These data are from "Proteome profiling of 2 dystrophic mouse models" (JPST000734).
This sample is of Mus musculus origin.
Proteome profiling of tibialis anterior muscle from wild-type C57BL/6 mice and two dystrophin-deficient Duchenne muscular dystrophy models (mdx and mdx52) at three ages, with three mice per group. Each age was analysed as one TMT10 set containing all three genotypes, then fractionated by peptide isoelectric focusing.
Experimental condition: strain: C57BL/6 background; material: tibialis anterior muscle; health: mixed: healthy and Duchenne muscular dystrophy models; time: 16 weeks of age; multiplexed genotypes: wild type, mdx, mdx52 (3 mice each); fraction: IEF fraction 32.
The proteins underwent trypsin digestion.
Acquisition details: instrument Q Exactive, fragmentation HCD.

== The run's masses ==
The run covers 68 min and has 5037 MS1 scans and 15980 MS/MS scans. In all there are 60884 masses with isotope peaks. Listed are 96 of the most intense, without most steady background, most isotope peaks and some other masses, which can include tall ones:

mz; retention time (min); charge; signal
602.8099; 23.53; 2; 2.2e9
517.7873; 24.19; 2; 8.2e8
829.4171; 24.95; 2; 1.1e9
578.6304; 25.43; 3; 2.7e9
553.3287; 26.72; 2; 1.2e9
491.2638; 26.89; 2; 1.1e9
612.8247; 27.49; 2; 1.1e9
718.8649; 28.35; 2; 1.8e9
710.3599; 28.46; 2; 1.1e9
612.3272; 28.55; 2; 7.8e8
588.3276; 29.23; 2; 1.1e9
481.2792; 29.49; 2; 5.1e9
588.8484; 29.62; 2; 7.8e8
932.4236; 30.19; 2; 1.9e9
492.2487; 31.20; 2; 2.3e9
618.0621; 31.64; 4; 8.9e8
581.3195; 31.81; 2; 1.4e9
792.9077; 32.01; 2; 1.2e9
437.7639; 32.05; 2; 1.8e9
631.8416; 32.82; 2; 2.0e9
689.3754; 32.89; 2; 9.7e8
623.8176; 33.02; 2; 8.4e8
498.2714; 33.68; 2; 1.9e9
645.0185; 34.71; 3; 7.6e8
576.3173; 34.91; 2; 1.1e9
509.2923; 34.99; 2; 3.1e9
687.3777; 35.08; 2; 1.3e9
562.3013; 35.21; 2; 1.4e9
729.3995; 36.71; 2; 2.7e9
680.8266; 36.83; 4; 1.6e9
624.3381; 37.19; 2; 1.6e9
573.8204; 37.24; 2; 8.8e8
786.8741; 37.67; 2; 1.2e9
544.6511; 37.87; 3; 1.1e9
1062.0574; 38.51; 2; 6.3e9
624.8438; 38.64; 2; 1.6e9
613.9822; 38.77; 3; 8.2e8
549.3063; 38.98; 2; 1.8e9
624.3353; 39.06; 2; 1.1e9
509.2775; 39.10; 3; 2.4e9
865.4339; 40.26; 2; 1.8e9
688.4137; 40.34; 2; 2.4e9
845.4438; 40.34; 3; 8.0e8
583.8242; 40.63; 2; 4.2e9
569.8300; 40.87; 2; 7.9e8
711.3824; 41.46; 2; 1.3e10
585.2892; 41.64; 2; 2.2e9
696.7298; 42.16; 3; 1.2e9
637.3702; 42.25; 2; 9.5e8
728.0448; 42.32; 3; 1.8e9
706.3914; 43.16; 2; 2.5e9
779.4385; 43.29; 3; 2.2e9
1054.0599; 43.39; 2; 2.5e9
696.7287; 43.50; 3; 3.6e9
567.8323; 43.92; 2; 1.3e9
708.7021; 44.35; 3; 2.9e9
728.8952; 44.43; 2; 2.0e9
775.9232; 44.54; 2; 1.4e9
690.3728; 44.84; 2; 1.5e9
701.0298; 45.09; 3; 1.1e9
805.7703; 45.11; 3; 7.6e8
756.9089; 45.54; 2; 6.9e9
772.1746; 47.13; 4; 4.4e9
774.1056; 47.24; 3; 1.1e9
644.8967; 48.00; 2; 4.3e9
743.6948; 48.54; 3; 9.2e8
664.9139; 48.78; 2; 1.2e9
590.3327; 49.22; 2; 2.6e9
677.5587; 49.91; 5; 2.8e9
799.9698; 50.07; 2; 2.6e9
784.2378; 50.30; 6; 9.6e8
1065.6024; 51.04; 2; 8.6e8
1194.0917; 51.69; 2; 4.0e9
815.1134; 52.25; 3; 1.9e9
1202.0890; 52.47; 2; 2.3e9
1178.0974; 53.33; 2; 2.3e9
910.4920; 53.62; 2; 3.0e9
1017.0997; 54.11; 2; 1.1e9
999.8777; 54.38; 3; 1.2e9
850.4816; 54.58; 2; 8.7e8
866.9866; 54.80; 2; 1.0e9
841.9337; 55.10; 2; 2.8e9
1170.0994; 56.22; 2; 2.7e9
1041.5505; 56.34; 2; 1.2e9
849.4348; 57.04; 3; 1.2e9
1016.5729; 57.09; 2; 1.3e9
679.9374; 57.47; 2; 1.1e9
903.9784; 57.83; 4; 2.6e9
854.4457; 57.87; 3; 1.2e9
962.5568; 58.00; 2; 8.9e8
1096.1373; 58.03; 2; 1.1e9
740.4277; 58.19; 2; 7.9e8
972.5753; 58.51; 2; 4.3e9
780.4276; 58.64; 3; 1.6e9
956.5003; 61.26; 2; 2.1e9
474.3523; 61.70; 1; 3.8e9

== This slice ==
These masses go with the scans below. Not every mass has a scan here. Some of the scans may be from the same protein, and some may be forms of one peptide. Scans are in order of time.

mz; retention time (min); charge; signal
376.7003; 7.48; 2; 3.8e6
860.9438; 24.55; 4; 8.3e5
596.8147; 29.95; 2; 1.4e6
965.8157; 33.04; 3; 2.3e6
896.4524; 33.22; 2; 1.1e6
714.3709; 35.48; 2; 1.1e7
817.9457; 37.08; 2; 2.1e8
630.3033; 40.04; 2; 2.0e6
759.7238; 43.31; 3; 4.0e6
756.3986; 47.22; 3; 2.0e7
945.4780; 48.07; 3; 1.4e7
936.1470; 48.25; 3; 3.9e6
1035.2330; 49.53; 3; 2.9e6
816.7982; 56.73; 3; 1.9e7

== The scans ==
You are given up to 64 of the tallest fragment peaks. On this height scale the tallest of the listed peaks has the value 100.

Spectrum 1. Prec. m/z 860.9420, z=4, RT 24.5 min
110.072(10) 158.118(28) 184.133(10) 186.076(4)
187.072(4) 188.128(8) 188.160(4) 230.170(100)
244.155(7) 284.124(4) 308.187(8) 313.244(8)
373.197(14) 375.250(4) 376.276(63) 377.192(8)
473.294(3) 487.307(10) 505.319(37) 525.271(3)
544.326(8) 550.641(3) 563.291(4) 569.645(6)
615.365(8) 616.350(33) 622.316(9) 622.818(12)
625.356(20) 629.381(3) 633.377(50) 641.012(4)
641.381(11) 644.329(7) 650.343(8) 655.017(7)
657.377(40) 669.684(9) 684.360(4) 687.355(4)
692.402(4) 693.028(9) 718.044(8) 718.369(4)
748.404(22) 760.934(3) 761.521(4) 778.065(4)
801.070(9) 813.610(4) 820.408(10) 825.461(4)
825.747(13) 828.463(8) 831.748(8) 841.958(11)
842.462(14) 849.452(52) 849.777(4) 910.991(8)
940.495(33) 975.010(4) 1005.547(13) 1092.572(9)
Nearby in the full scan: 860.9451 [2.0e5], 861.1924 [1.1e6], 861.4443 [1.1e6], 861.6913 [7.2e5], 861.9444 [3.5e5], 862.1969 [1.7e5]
Identified fragments: 110.072 [immonium H] | 187.072 [internal AD] | 230.170 [cleaved tag] | 244.155 [y2-18^2] | 284.124 [internal PAD] | 308.187 [y3-18^2] | 376.276 [y1] | 473.294 [internal DK[TMT6plex]] | 487.307 [y2-18] | 505.319 [y2] | 544.326 [internal ADK[TMT6plex]] | 563.291 [b9^2] | 615.365 [y3-18] | 616.350 [y3-17] | 629.381 [a4] | 633.377 [y3] | 641.381 [internal ADK[TMT6plex]P] | 650.343 [b14^3] | 657.377 [b4] | 693.028 [b16^3] | 718.369 [y12^2] | 748.404 [y4] | 825.461 [b6] | 831.748 [b21^3] | 841.958 [b12^2] | 842.462 [b12^2 iso1] | 849.452 [y5] | 940.495 [b7] | 975.010 [b14^2] | 1005.547 [y7] | 1092.572 [y8]
Suggested sequence: [Acetyl]-AADK[TMT6plex]PADQGAEK[TMT6plex]HEGAGQSSGVTDQEK[TMT6plex] [almost certain]
Source protein: CCR4-NOT transcription complex subunit 10 (Cnot10, Q8BH15)

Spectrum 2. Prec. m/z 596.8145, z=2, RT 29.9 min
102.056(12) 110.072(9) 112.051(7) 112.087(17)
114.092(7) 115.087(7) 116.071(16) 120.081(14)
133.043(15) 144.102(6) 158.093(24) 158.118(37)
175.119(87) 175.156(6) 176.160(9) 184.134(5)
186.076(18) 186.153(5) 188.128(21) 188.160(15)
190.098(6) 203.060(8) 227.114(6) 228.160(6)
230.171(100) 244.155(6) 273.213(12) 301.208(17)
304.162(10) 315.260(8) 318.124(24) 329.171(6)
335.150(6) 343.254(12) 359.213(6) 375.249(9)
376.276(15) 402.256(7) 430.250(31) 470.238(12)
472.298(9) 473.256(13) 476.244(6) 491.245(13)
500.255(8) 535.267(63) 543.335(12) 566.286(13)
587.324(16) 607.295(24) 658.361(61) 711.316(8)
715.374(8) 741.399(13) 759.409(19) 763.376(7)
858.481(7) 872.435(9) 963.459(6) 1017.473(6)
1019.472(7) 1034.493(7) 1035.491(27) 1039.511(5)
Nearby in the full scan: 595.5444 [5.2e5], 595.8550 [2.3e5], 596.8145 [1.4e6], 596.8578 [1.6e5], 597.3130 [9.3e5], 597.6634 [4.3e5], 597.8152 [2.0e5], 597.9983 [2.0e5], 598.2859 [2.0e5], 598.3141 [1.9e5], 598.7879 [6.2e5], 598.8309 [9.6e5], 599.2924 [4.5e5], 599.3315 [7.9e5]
Identified fragments: 102.056 [immonium E] | 112.087 [immonium R-17] | 133.043 [immonium C(cam)] | 158.093 [y1-17] | 175.119 [y1] | 230.171 [cleaved tag] | 273.213 [a1] | 301.208 [b1] | 318.124 [y2-17] | 335.150 [y2] | 402.256 [a2] | 430.250 [b2] | 535.267 [y4] | 543.335 [b3] | 658.361 [b4] | 741.399 [b5-18] | 759.409 [b5] | 763.376 [y6] | 858.481 [b6]
Suggested sequence: [TMT6plex]-AELDTVC[Carbamidomethyl]R [almost certain]
Source protein: H-2 class II histocompatibility antigen, A beta chain (H2-Ab1, P14483) (or a close relative)

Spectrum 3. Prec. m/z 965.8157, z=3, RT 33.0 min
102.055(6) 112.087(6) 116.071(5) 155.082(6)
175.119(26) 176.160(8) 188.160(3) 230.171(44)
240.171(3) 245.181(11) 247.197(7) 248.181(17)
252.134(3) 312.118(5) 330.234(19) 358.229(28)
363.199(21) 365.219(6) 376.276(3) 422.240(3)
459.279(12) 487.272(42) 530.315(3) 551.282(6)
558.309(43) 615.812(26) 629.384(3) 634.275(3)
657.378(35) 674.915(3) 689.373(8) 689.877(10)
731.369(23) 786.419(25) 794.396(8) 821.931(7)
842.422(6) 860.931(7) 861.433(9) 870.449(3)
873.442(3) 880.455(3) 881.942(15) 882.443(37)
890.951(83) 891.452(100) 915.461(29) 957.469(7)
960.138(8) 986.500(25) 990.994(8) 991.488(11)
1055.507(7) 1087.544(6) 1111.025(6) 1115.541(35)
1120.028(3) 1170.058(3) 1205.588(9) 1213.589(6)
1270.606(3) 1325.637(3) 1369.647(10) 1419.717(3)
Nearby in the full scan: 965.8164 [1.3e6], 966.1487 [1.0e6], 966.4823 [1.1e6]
Identified fragments: 102.055 [immonium E] | 112.087 [immonium R-17] | 155.082 [internal PG] | 175.119 [y1] | 230.171 [cleaved tag] | 252.134 [internal PPG] | 330.234 [a1] | 358.229 [b1] | 363.199 [y3] | 365.219 [internal PPGL] | 422.240 [internal PPGLG] | 459.279 [a2] | 487.272 [b2] | 530.315 [a3] | 551.282 [internal PPGLGE] | 558.309 [b3] | 615.812 [y12^2] | 629.384 [a4] | 657.378 [b4] | 731.369 [y7] | 786.419 [b5] | 842.422 [y17^2] | 870.449 [y8-17] | 881.942 [y18-18^2] | 882.443 [y18-17^2] | 890.951 [y18^2] | 891.452 [y18^2 iso1] | 915.461 [b6] | 957.469 [y9-17] | 960.138 [prec-17^3] | 986.500 [b7] | 990.994 [y20^2] | 991.488 [y20^2 iso1] | 1055.507 [y21^2] | 1087.544 [a8] | 1111.025 [y22-18^2] | 1115.541 [b8] | 1120.028 [y22^2] | 1213.589 [y12-17]
Suggested sequence: [TMT6plex]-QEAVEEAEPPGLGEGAQSRPAAESTR [almost certain]
Source protein: 5'-AMP-activated protein kinase subunit gamma-3 (Prkag3, Q8BGM7)

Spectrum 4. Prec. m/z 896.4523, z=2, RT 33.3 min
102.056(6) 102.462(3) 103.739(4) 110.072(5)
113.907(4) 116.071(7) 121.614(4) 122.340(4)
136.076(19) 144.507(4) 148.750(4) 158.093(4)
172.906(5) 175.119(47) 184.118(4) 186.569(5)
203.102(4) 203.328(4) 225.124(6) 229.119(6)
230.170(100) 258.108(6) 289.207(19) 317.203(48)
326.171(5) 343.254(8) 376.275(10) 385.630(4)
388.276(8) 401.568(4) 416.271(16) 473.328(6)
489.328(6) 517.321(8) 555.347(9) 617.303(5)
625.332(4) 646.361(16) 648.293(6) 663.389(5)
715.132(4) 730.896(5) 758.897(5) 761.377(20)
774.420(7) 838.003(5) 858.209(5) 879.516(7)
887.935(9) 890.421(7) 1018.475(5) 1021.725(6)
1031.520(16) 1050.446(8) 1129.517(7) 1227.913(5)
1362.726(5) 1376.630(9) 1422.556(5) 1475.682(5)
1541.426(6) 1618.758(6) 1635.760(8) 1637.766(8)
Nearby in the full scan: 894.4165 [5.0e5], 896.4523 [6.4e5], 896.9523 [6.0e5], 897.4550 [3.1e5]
Identified fragments: 102.056 [immonium E] | 158.093 [y1-17] | 175.119 [y1] | 230.170 [cleaved tag] | 258.108 [internal EQ] | 289.207 [a1] | 317.203 [b1] | 388.276 [a2] | 416.271 [b2] | 489.328 [a3] | 517.321 [b3] | 646.361 [b4] | 648.293 [y5] | 761.377 [y6] | 774.420 [b5] | 887.935 [prec-17^2] | 890.421 [y7] | 1018.475 [y9] | 1031.520 [b8] | 1129.517 [y10-17] | 1376.630 [y12]
Suggested sequence: [TMT6plex]-SVTEQGAELSNE[Methyl]ER [about even]; alternatively [TMT6plex]-SVTEQGAELSNEE[Methyl]R [about even]
Source protein: 14-3-3 protein zeta/delta (Ywhaz, P63101)

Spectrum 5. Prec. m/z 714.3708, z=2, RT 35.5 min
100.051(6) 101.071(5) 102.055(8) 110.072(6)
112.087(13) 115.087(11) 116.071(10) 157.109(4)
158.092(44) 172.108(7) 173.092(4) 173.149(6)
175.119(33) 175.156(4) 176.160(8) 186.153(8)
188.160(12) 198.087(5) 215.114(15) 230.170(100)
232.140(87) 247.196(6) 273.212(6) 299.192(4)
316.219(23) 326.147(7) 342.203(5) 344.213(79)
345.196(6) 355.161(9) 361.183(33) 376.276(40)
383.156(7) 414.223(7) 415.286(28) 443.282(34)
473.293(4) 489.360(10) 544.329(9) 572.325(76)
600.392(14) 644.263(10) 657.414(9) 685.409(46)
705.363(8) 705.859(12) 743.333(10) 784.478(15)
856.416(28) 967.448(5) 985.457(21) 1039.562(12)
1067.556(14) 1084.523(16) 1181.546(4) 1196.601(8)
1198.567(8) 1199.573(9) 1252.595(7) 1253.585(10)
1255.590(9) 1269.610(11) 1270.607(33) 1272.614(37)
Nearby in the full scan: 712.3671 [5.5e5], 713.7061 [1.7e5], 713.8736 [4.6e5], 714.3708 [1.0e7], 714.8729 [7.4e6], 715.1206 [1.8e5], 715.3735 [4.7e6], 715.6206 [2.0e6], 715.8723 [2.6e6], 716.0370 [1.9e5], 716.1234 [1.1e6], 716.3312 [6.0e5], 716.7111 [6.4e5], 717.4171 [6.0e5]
Identified fragments: 102.055 [immonium E] | 112.087 [immonium R-17] | 157.109 [y1-18] | 158.092 [y1-17] | 175.119 [y1] | 215.114 [y2-17] | 230.170 [cleaved tag] | 232.140 [y2] | 316.219 [a1] | 342.203 [internal VEL] | 344.213 [b1] | 361.183 [y3] | 383.156 [internal VD[Dehydrated]GE] | 415.286 [a2] | 443.282 [b2] | 544.329 [a3] | 572.325 [b3] | 644.263 [y6] | 657.414 [a4] | 685.409 [b4] | 705.363 [prec-18^2] | 705.859 [prec-17^2] | 743.333 [y7] | 784.478 [b5] | 856.416 [y8] | 967.448 [y9-18] | 985.457 [y9] | 1039.562 [a8] | 1067.556 [b8] | 1084.523 [y10] | 1196.601 [b9]
Suggested sequence: [TMT6plex]-NVELVD[Dehydrated]GEEGR [more likely than not]; alternatively [TMT6plex]-NVELVDGE[Dehydrated]EGR [less likely]
Source protein: Hexokinase-2 (Hk2, O08528)

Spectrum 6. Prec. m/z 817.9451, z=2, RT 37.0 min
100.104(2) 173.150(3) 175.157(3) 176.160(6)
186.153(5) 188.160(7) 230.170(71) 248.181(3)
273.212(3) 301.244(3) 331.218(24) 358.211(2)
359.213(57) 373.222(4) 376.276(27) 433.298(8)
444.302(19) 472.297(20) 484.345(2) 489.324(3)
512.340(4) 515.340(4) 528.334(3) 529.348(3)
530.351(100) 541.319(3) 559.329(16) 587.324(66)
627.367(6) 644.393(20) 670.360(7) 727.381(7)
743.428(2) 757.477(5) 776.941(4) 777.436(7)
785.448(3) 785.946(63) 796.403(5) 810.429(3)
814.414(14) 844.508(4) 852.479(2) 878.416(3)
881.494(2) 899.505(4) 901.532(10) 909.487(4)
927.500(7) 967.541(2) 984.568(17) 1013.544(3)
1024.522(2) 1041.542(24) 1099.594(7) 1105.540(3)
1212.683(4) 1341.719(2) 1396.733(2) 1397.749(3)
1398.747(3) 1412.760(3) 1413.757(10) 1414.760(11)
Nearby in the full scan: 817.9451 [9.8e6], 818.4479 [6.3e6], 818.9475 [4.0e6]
Identified fragments: 230.170 [cleaved tag] | 331.218 [a1] | 359.213 [b1] | 376.276 [y1] | 433.298 [y2] | 444.302 [a2] | 472.297 [b2] | 512.340 [y3-18] | 530.351 [y3] | 559.329 [a3] | 587.324 [b3] | 627.367 [y4-17] | 644.393 [y4] | 670.360 [b4-64] | 727.381 [b5-64] | 757.477 [y5] | 785.946 [prec-64^2] | 814.414 [b6-64] | 844.508 [y6] | 878.416 [b6] | 901.532 [y7] | 927.500 [b7-64] | 984.568 [y8-64] | 1041.542 [b8-64] | 1099.594 [y9-64] | 1105.540 [b8] | 1212.683 [y10-64]
Suggested sequence: [TMT6plex]-EIDM[Oxidation]GSLNPGK[TMT6plex] [almost certain]
Source protein: Hexokinase-2 (Hk2, O08528)

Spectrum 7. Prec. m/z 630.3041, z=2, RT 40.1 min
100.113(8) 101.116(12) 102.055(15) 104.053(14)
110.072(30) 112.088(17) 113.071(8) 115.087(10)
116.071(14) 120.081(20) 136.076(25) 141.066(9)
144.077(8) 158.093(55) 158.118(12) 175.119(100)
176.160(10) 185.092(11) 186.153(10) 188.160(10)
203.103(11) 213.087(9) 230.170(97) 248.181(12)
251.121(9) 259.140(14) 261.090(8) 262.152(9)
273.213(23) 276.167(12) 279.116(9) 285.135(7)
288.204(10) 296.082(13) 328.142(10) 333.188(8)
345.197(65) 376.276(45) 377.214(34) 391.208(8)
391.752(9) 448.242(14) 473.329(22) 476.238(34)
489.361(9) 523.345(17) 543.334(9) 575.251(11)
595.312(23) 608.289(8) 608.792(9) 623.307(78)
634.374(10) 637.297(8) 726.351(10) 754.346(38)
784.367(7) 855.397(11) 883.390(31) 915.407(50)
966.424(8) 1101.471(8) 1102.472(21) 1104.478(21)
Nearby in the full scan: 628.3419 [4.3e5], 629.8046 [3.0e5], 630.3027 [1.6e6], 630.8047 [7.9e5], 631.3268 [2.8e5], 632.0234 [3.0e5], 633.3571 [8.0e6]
Identified fragments: 102.055 [immonium E] | 104.053 [immonium M] | 112.088 [immonium R-17] | 120.081 [immonium F] | 158.093 [y1-17] | 175.119 [y1] | 185.092 [internal TT-18] | 203.103 [internal TT] | 230.170 [cleaved tag] | 251.121 [internal MF-28] | 259.140 [y2-17] | 261.090 [internal ME] | 276.167 [y2] | 279.116 [internal MF] | 345.197 [b1] | 377.214 [y3] | 448.242 [a2] | 476.238 [b2] | 595.312 [a3] | 623.307 [b3] | 637.297 [y5] | 726.351 [a4] | 754.346 [b4] | 784.367 [y6] | 855.397 [a5] | 883.390 [b5] | 915.407 [y7] | 966.424 [b6-18]
Suggested sequence: [TMT6plex]-DMFMETTR [almost certain]
Source protein: Alpha-protein kinase 3 (Alpk3, Q924C5)

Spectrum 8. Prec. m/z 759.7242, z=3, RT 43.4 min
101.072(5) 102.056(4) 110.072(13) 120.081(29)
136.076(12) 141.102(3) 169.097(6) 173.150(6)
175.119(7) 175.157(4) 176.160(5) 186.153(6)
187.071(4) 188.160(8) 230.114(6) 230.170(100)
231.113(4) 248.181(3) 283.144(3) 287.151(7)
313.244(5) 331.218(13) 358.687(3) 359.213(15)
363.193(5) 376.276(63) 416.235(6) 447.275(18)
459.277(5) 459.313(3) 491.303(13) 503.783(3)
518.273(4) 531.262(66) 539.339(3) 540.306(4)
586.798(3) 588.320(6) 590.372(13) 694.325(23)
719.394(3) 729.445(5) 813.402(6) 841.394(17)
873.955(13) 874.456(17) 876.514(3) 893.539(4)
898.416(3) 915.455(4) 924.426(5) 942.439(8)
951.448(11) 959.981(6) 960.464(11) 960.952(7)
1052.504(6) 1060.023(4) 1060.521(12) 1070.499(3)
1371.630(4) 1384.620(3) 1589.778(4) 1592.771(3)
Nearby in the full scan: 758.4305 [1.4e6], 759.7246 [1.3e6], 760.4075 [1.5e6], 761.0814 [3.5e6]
Identified fragments: 101.072 [immonium Q] | 102.056 [immonium E] | 120.081 [immonium F] | 136.076 [immonium Y] | 187.071 [internal GE] | 230.114 [internal TQ] | 230.170 [cleaved tag] | 331.218 [a1] | 359.213 [b1] | 376.276 [y1] | 416.235 [b2] | 447.275 [y5^2] | 491.303 [y2] | 518.273 [internal FRVD] | 531.262 [b3] | 540.306 [y7^2] | 590.372 [y3] | 694.325 [b4] | 729.445 [y4-17] | 813.402 [a5] | 841.394 [b5] | 873.955 [y12^2] | 874.456 [y12^2 iso1] | 876.514 [y5-17] | 893.539 [y5] | 924.426 [b6-18] | 942.439 [b6] | 951.448 [b14^2] | 959.981 [y14^2] | 1070.499 [b7] | 1384.620 [b10]
Suggested sequence: [TMT6plex]-EGDYFTQQGEFRVDK[TMT6plex] [almost certain]
Source protein: Dolichyl-diphosphooligosaccharide--protein glycosyltransferase subunit STT3B (Stt3b, Q3TDQ1)

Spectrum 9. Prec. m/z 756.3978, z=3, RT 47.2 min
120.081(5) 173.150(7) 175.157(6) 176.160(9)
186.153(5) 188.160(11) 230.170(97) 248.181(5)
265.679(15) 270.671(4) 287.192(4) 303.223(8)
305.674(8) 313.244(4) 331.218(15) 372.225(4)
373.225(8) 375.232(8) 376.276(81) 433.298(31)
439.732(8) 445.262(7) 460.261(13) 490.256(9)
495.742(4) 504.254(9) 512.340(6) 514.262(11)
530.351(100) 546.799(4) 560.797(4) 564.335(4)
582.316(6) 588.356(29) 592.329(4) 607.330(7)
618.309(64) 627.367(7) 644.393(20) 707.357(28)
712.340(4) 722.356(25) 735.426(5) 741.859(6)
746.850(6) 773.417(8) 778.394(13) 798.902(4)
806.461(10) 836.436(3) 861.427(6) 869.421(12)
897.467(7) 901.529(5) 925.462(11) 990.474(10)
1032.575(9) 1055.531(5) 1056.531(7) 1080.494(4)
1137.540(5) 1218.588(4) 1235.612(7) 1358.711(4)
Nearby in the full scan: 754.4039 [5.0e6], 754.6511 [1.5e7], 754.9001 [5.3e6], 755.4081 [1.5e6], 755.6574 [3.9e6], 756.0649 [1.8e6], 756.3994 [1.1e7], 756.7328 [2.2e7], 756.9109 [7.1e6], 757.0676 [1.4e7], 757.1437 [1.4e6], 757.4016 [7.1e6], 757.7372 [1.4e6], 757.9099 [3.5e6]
Against scan 6, the neutral mass is about 632.30 Da heavier. Recurring here: that scan's y1, y2, y3, y4 and y7.
Identified fragments: 120.081 [immonium F] | 230.170 [cleaved tag] | 265.679 [y3^2] | 303.223 [a1] | 331.218 [b1] | 376.276 [y1] | 433.298 [y2] | 439.732 [b5^2] | 460.261 [b2] | 495.742 [b6-17^2] | 504.254 [b6^2] | 512.340 [y3-18] | 514.262 [internal DREI] | 530.351 [y3] | 560.797 [b7^2] | 607.330 [b3] | 618.309 [b8^2] | 627.367 [y4-17] | 644.393 [y4] | 712.340 [b10^2] | 722.356 [b4] | 746.850 [b11-18^2] | 773.417 [y12^2] | 861.427 [b5-17] | 869.421 [b13^2] | 901.529 [y7] | 990.474 [b6-17] | 1032.575 [y8] | 1218.588 [b8-17] | 1235.612 [b8]
Suggested sequence: [TMT6plex]-TEFDREIDMGSLNPGK[TMT6plex] [almost certain]
Source protein: Hexokinase-2 (Hk2, O08528)
Probable second peptide in the scan: [TMT6plex]-TNFDAFPDK[TMT6plex]/2 at m/z 756.91, with 445.262 [b2] | 588.356 [y3] | 592.329 [b3] | 707.357 [b4] | 735.426 [y4] | 778.394 [b5] | 806.461 [y5] | 925.462 [b6] | 1137.540 [b8]

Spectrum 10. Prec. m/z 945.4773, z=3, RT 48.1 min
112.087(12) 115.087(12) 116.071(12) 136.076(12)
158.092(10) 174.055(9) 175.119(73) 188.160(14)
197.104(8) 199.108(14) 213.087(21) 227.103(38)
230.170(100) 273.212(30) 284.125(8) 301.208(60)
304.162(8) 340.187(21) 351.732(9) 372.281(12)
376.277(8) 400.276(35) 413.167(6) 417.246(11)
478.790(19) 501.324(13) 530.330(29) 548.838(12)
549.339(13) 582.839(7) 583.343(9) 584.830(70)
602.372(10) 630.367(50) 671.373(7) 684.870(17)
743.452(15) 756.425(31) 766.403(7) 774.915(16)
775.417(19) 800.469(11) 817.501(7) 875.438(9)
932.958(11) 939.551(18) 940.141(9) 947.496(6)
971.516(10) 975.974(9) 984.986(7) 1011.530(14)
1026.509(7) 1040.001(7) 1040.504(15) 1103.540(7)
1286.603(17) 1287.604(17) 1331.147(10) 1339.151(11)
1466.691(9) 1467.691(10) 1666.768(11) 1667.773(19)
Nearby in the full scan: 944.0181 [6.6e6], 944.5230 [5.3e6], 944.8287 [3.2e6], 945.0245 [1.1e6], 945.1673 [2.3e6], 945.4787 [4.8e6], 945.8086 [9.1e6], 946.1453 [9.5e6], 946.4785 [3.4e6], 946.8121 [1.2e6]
Identified fragments: 112.087 [immonium R-17] | 136.076 [immonium Y] | 158.092 [y1-17] | 175.119 [y1] | 199.108 [internal PE-28] | 213.087 [internal PD] | 227.103 [internal PE] | 230.170 [cleaved tag] | 273.212 [a1] | 284.125 [internal PDA] | 301.208 [b1] | 304.162 [y2] | 340.187 [internal PEI] | 372.281 [a2] | 400.276 [b2] | 413.167 [internal PDAE] | 417.246 [y3] | 478.790 [b7^2] | 501.324 [b3] | 530.330 [y4] | 584.830 [b9^2] | 602.372 [a4] | 630.367 [b4] | 684.870 [b11^2] | 743.452 [b5] | 756.425 [y6] | 766.403 [b12^2] | 800.469 [b6] | 875.438 [b13^2] | 939.551 [b7-17] | 971.516 [y8] | 975.974 [b15^2] | 1040.001 [b16^2] | 1040.504 [b16^2 iso1] | 1286.603 [y10-17] | 1287.604 [y10-17 iso1] | 1466.691 [y11] | 1467.691 [y11 iso1] | 1666.768 [y13] | 1667.773 [y13 iso1]
Suggested sequence: [TMT6plex]-AVTELGRPDAEYW[Dioxidation]NSQPEILER [highly likely]
Source protein: H-2 class II histocompatibility antigen, A beta chain (H2-Ab1, P14483)

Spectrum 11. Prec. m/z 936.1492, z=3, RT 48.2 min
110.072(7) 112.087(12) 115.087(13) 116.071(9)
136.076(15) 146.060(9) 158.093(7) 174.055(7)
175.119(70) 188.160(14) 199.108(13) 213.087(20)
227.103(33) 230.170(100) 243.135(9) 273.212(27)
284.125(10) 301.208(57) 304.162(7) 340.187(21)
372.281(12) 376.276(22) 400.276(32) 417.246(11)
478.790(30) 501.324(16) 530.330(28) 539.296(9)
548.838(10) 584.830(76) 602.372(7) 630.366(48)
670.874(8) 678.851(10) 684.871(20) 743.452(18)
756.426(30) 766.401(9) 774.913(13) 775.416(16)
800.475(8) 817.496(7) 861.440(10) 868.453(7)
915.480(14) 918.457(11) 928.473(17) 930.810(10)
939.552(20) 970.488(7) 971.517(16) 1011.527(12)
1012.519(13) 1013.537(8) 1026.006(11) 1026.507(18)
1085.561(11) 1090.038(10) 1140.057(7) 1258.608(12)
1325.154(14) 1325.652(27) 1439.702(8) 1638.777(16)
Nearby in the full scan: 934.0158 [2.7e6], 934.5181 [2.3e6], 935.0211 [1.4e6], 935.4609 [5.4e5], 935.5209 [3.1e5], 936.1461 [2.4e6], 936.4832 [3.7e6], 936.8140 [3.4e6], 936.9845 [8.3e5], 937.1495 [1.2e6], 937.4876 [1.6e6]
Relative to scan 10, the neutral mass is about 27.98 Da lighter. Recurring here: that scan's b11^2, b12^2, y1, y2, y3, y4, y6 and y8. Shifted by that mass, divided by the ion's charge: that scan's b13^2 to 861.440, b16^2 to 1026.006, y13 to 1638.777.
Identified fragments: 112.087 [immonium R-17] | 136.076 [immonium Y] | 158.093 [y1-17] | 175.119 [y1] | 199.108 [internal PE-28] | 213.087 [internal PD] | 227.103 [internal PE] | 230.170 [cleaved tag] | 243.135 [internal EL] | 273.212 [a1] | 284.125 [internal PDA] | 301.208 [b1] | 304.162 [y2] | 340.187 [internal PEI] | 372.281 [a2] | 400.276 [b2] | 417.246 [y3] | 478.790 [b7^2] | 501.324 [b3] | 530.330 [y4] | 584.830 [b9^2] | 602.372 [a4] | 630.366 [b4] | 684.871 [b11^2] | 743.452 [b5] | 756.426 [y6] | 766.401 [b12^2] | 800.475 [b6] | 861.440 [b13^2] | 918.457 [b14^2] | 939.552 [b7-17] | 971.517 [y8] | 1026.006 [b16^2] | 1026.507 [b16^2 iso1] | 1085.561 [y9] | 1258.608 [y10-17] | 1638.777 [y13]
Suggested sequence: [TMT6plex]-AVTELGRPDAEYW[Trp->Kynurenin]NSQPEILER [highly likely]
Source protein: H-2 class II histocompatibility antigen, A beta chain (H2-Ab1, P14483)

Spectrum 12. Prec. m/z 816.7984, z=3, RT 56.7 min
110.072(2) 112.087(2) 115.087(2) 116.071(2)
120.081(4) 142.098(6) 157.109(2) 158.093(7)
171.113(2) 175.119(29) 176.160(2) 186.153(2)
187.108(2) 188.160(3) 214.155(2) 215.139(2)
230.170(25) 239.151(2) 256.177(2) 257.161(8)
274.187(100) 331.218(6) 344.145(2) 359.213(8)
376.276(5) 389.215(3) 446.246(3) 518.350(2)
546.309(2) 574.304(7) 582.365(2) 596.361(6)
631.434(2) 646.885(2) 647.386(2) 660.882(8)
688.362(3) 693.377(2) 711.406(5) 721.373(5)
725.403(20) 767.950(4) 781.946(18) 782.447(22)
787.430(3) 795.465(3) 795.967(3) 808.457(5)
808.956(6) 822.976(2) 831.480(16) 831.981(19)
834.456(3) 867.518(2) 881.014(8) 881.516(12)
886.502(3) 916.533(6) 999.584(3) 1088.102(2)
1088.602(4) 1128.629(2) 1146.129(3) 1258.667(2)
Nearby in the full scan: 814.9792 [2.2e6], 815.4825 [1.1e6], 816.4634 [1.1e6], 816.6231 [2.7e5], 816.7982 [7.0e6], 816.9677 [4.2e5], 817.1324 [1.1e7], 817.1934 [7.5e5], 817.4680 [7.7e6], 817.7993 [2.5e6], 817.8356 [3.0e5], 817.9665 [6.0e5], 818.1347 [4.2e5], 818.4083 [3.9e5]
Identified fragments: 112.087 [immonium R-17] | 120.081 [immonium F] | 157.109 [y1-18] | 158.093 [y1-17] | 171.113 [internal VA] | 175.119 [y1] | 230.170 [cleaved tag] | 256.177 [y2-18] | 257.161 [y2-17] | 274.187 [y2] | 331.218 [a1] | 344.145 [internal VED] | 359.213 [b1] | 389.215 [y3] | 446.246 [b2] | 546.309 [a3] | 574.304 [b3] | 596.361 [b6^2] | 660.882 [b7^2] | 688.362 [y6] | 693.377 [a4] | 721.373 [b4] | 725.403 [b8^2] | 781.946 [b9^2] | 782.447 [b9^2 iso1] | 787.430 [y7] | 831.480 [b10^2] | 831.981 [b10^2 iso1] | 834.456 [b5] | 881.014 [b11^2] | 881.516 [b11^2 iso1] | 886.502 [y8] | 916.533 [b12^2] | 999.584 [y9] | 1088.102 [b15^2] | 1088.602 [b15^2 iso1] | 1128.629 [y10]
Suggested sequence: [TMT6plex]-ESQFLK[TMT6plex]EELVVAVEDVR [almost certain]
Source protein: Catenin alpha-1 (Ctnna1, P26231)

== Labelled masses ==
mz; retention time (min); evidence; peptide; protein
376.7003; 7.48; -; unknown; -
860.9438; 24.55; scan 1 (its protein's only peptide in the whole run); [Acetyl]-AADK[TMT6plex]PADQGAEK[TMT6plex]HEGAGQSSGVTDQEK[TMT6plex]; Cnot10 (rests on one peptide)
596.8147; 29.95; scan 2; [TMT6plex]-AELDTVC[Carbamidomethyl]R; H2-Ab1 (or a close relative)
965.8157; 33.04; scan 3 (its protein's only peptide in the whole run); [TMT6plex]-QEAVEEAEPPGLGEGAQSRPAAESTR; Prkag3 (rests on one peptide)
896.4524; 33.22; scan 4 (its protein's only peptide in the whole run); [TMT6plex]-SVTEQGAELSNE[Methyl]ER (site uncertain); Ywhaz (rests on one peptide)
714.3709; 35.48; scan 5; [TMT6plex]-NVELVD[Dehydrated]GEEGR (site uncertain); Hk2
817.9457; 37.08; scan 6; [TMT6plex]-EIDM[Oxidation]GSLNPGK[TMT6plex]; Hk2
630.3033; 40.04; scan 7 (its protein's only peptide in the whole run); [TMT6plex]-DMFMETTR; Alpk3 (rests on one peptide)
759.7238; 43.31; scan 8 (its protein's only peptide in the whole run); [TMT6plex]-EGDYFTQQGEFRVDK[TMT6plex]; Stt3b (rests on one peptide)
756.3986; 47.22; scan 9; [TMT6plex]-TEFDREIDMGSLNPGK[TMT6plex]; Hk2
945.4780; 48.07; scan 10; [TMT6plex]-AVTELGRPDAEYW[Dioxidation]NSQPEILER; H2-Ab1
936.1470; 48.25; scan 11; [TMT6plex]-AVTELGRPDAEYW[Trp->Kynurenin]NSQPEILER; H2-Ab1
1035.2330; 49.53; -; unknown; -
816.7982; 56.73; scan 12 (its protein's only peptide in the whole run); [TMT6plex]-ESQFLK[TMT6plex]EELVVAVEDVR; Ctnna1 (rests on one peptide)

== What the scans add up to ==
- Scans 2, 10 and 11: 2 peptides of H-2 class II histocompatibility antigen, A beta chain (H2-Ab1, P14483). These scans cover residues 76-97 and 100-107 of its 265 residues. 1 of the peptides could also come from a close relative.
- Scans 5, 6 and 9: 3 peptides of Hexokinase-2 (Hk2, O08528). These scans cover residues 275-290 and 692-702 of its 917 residues.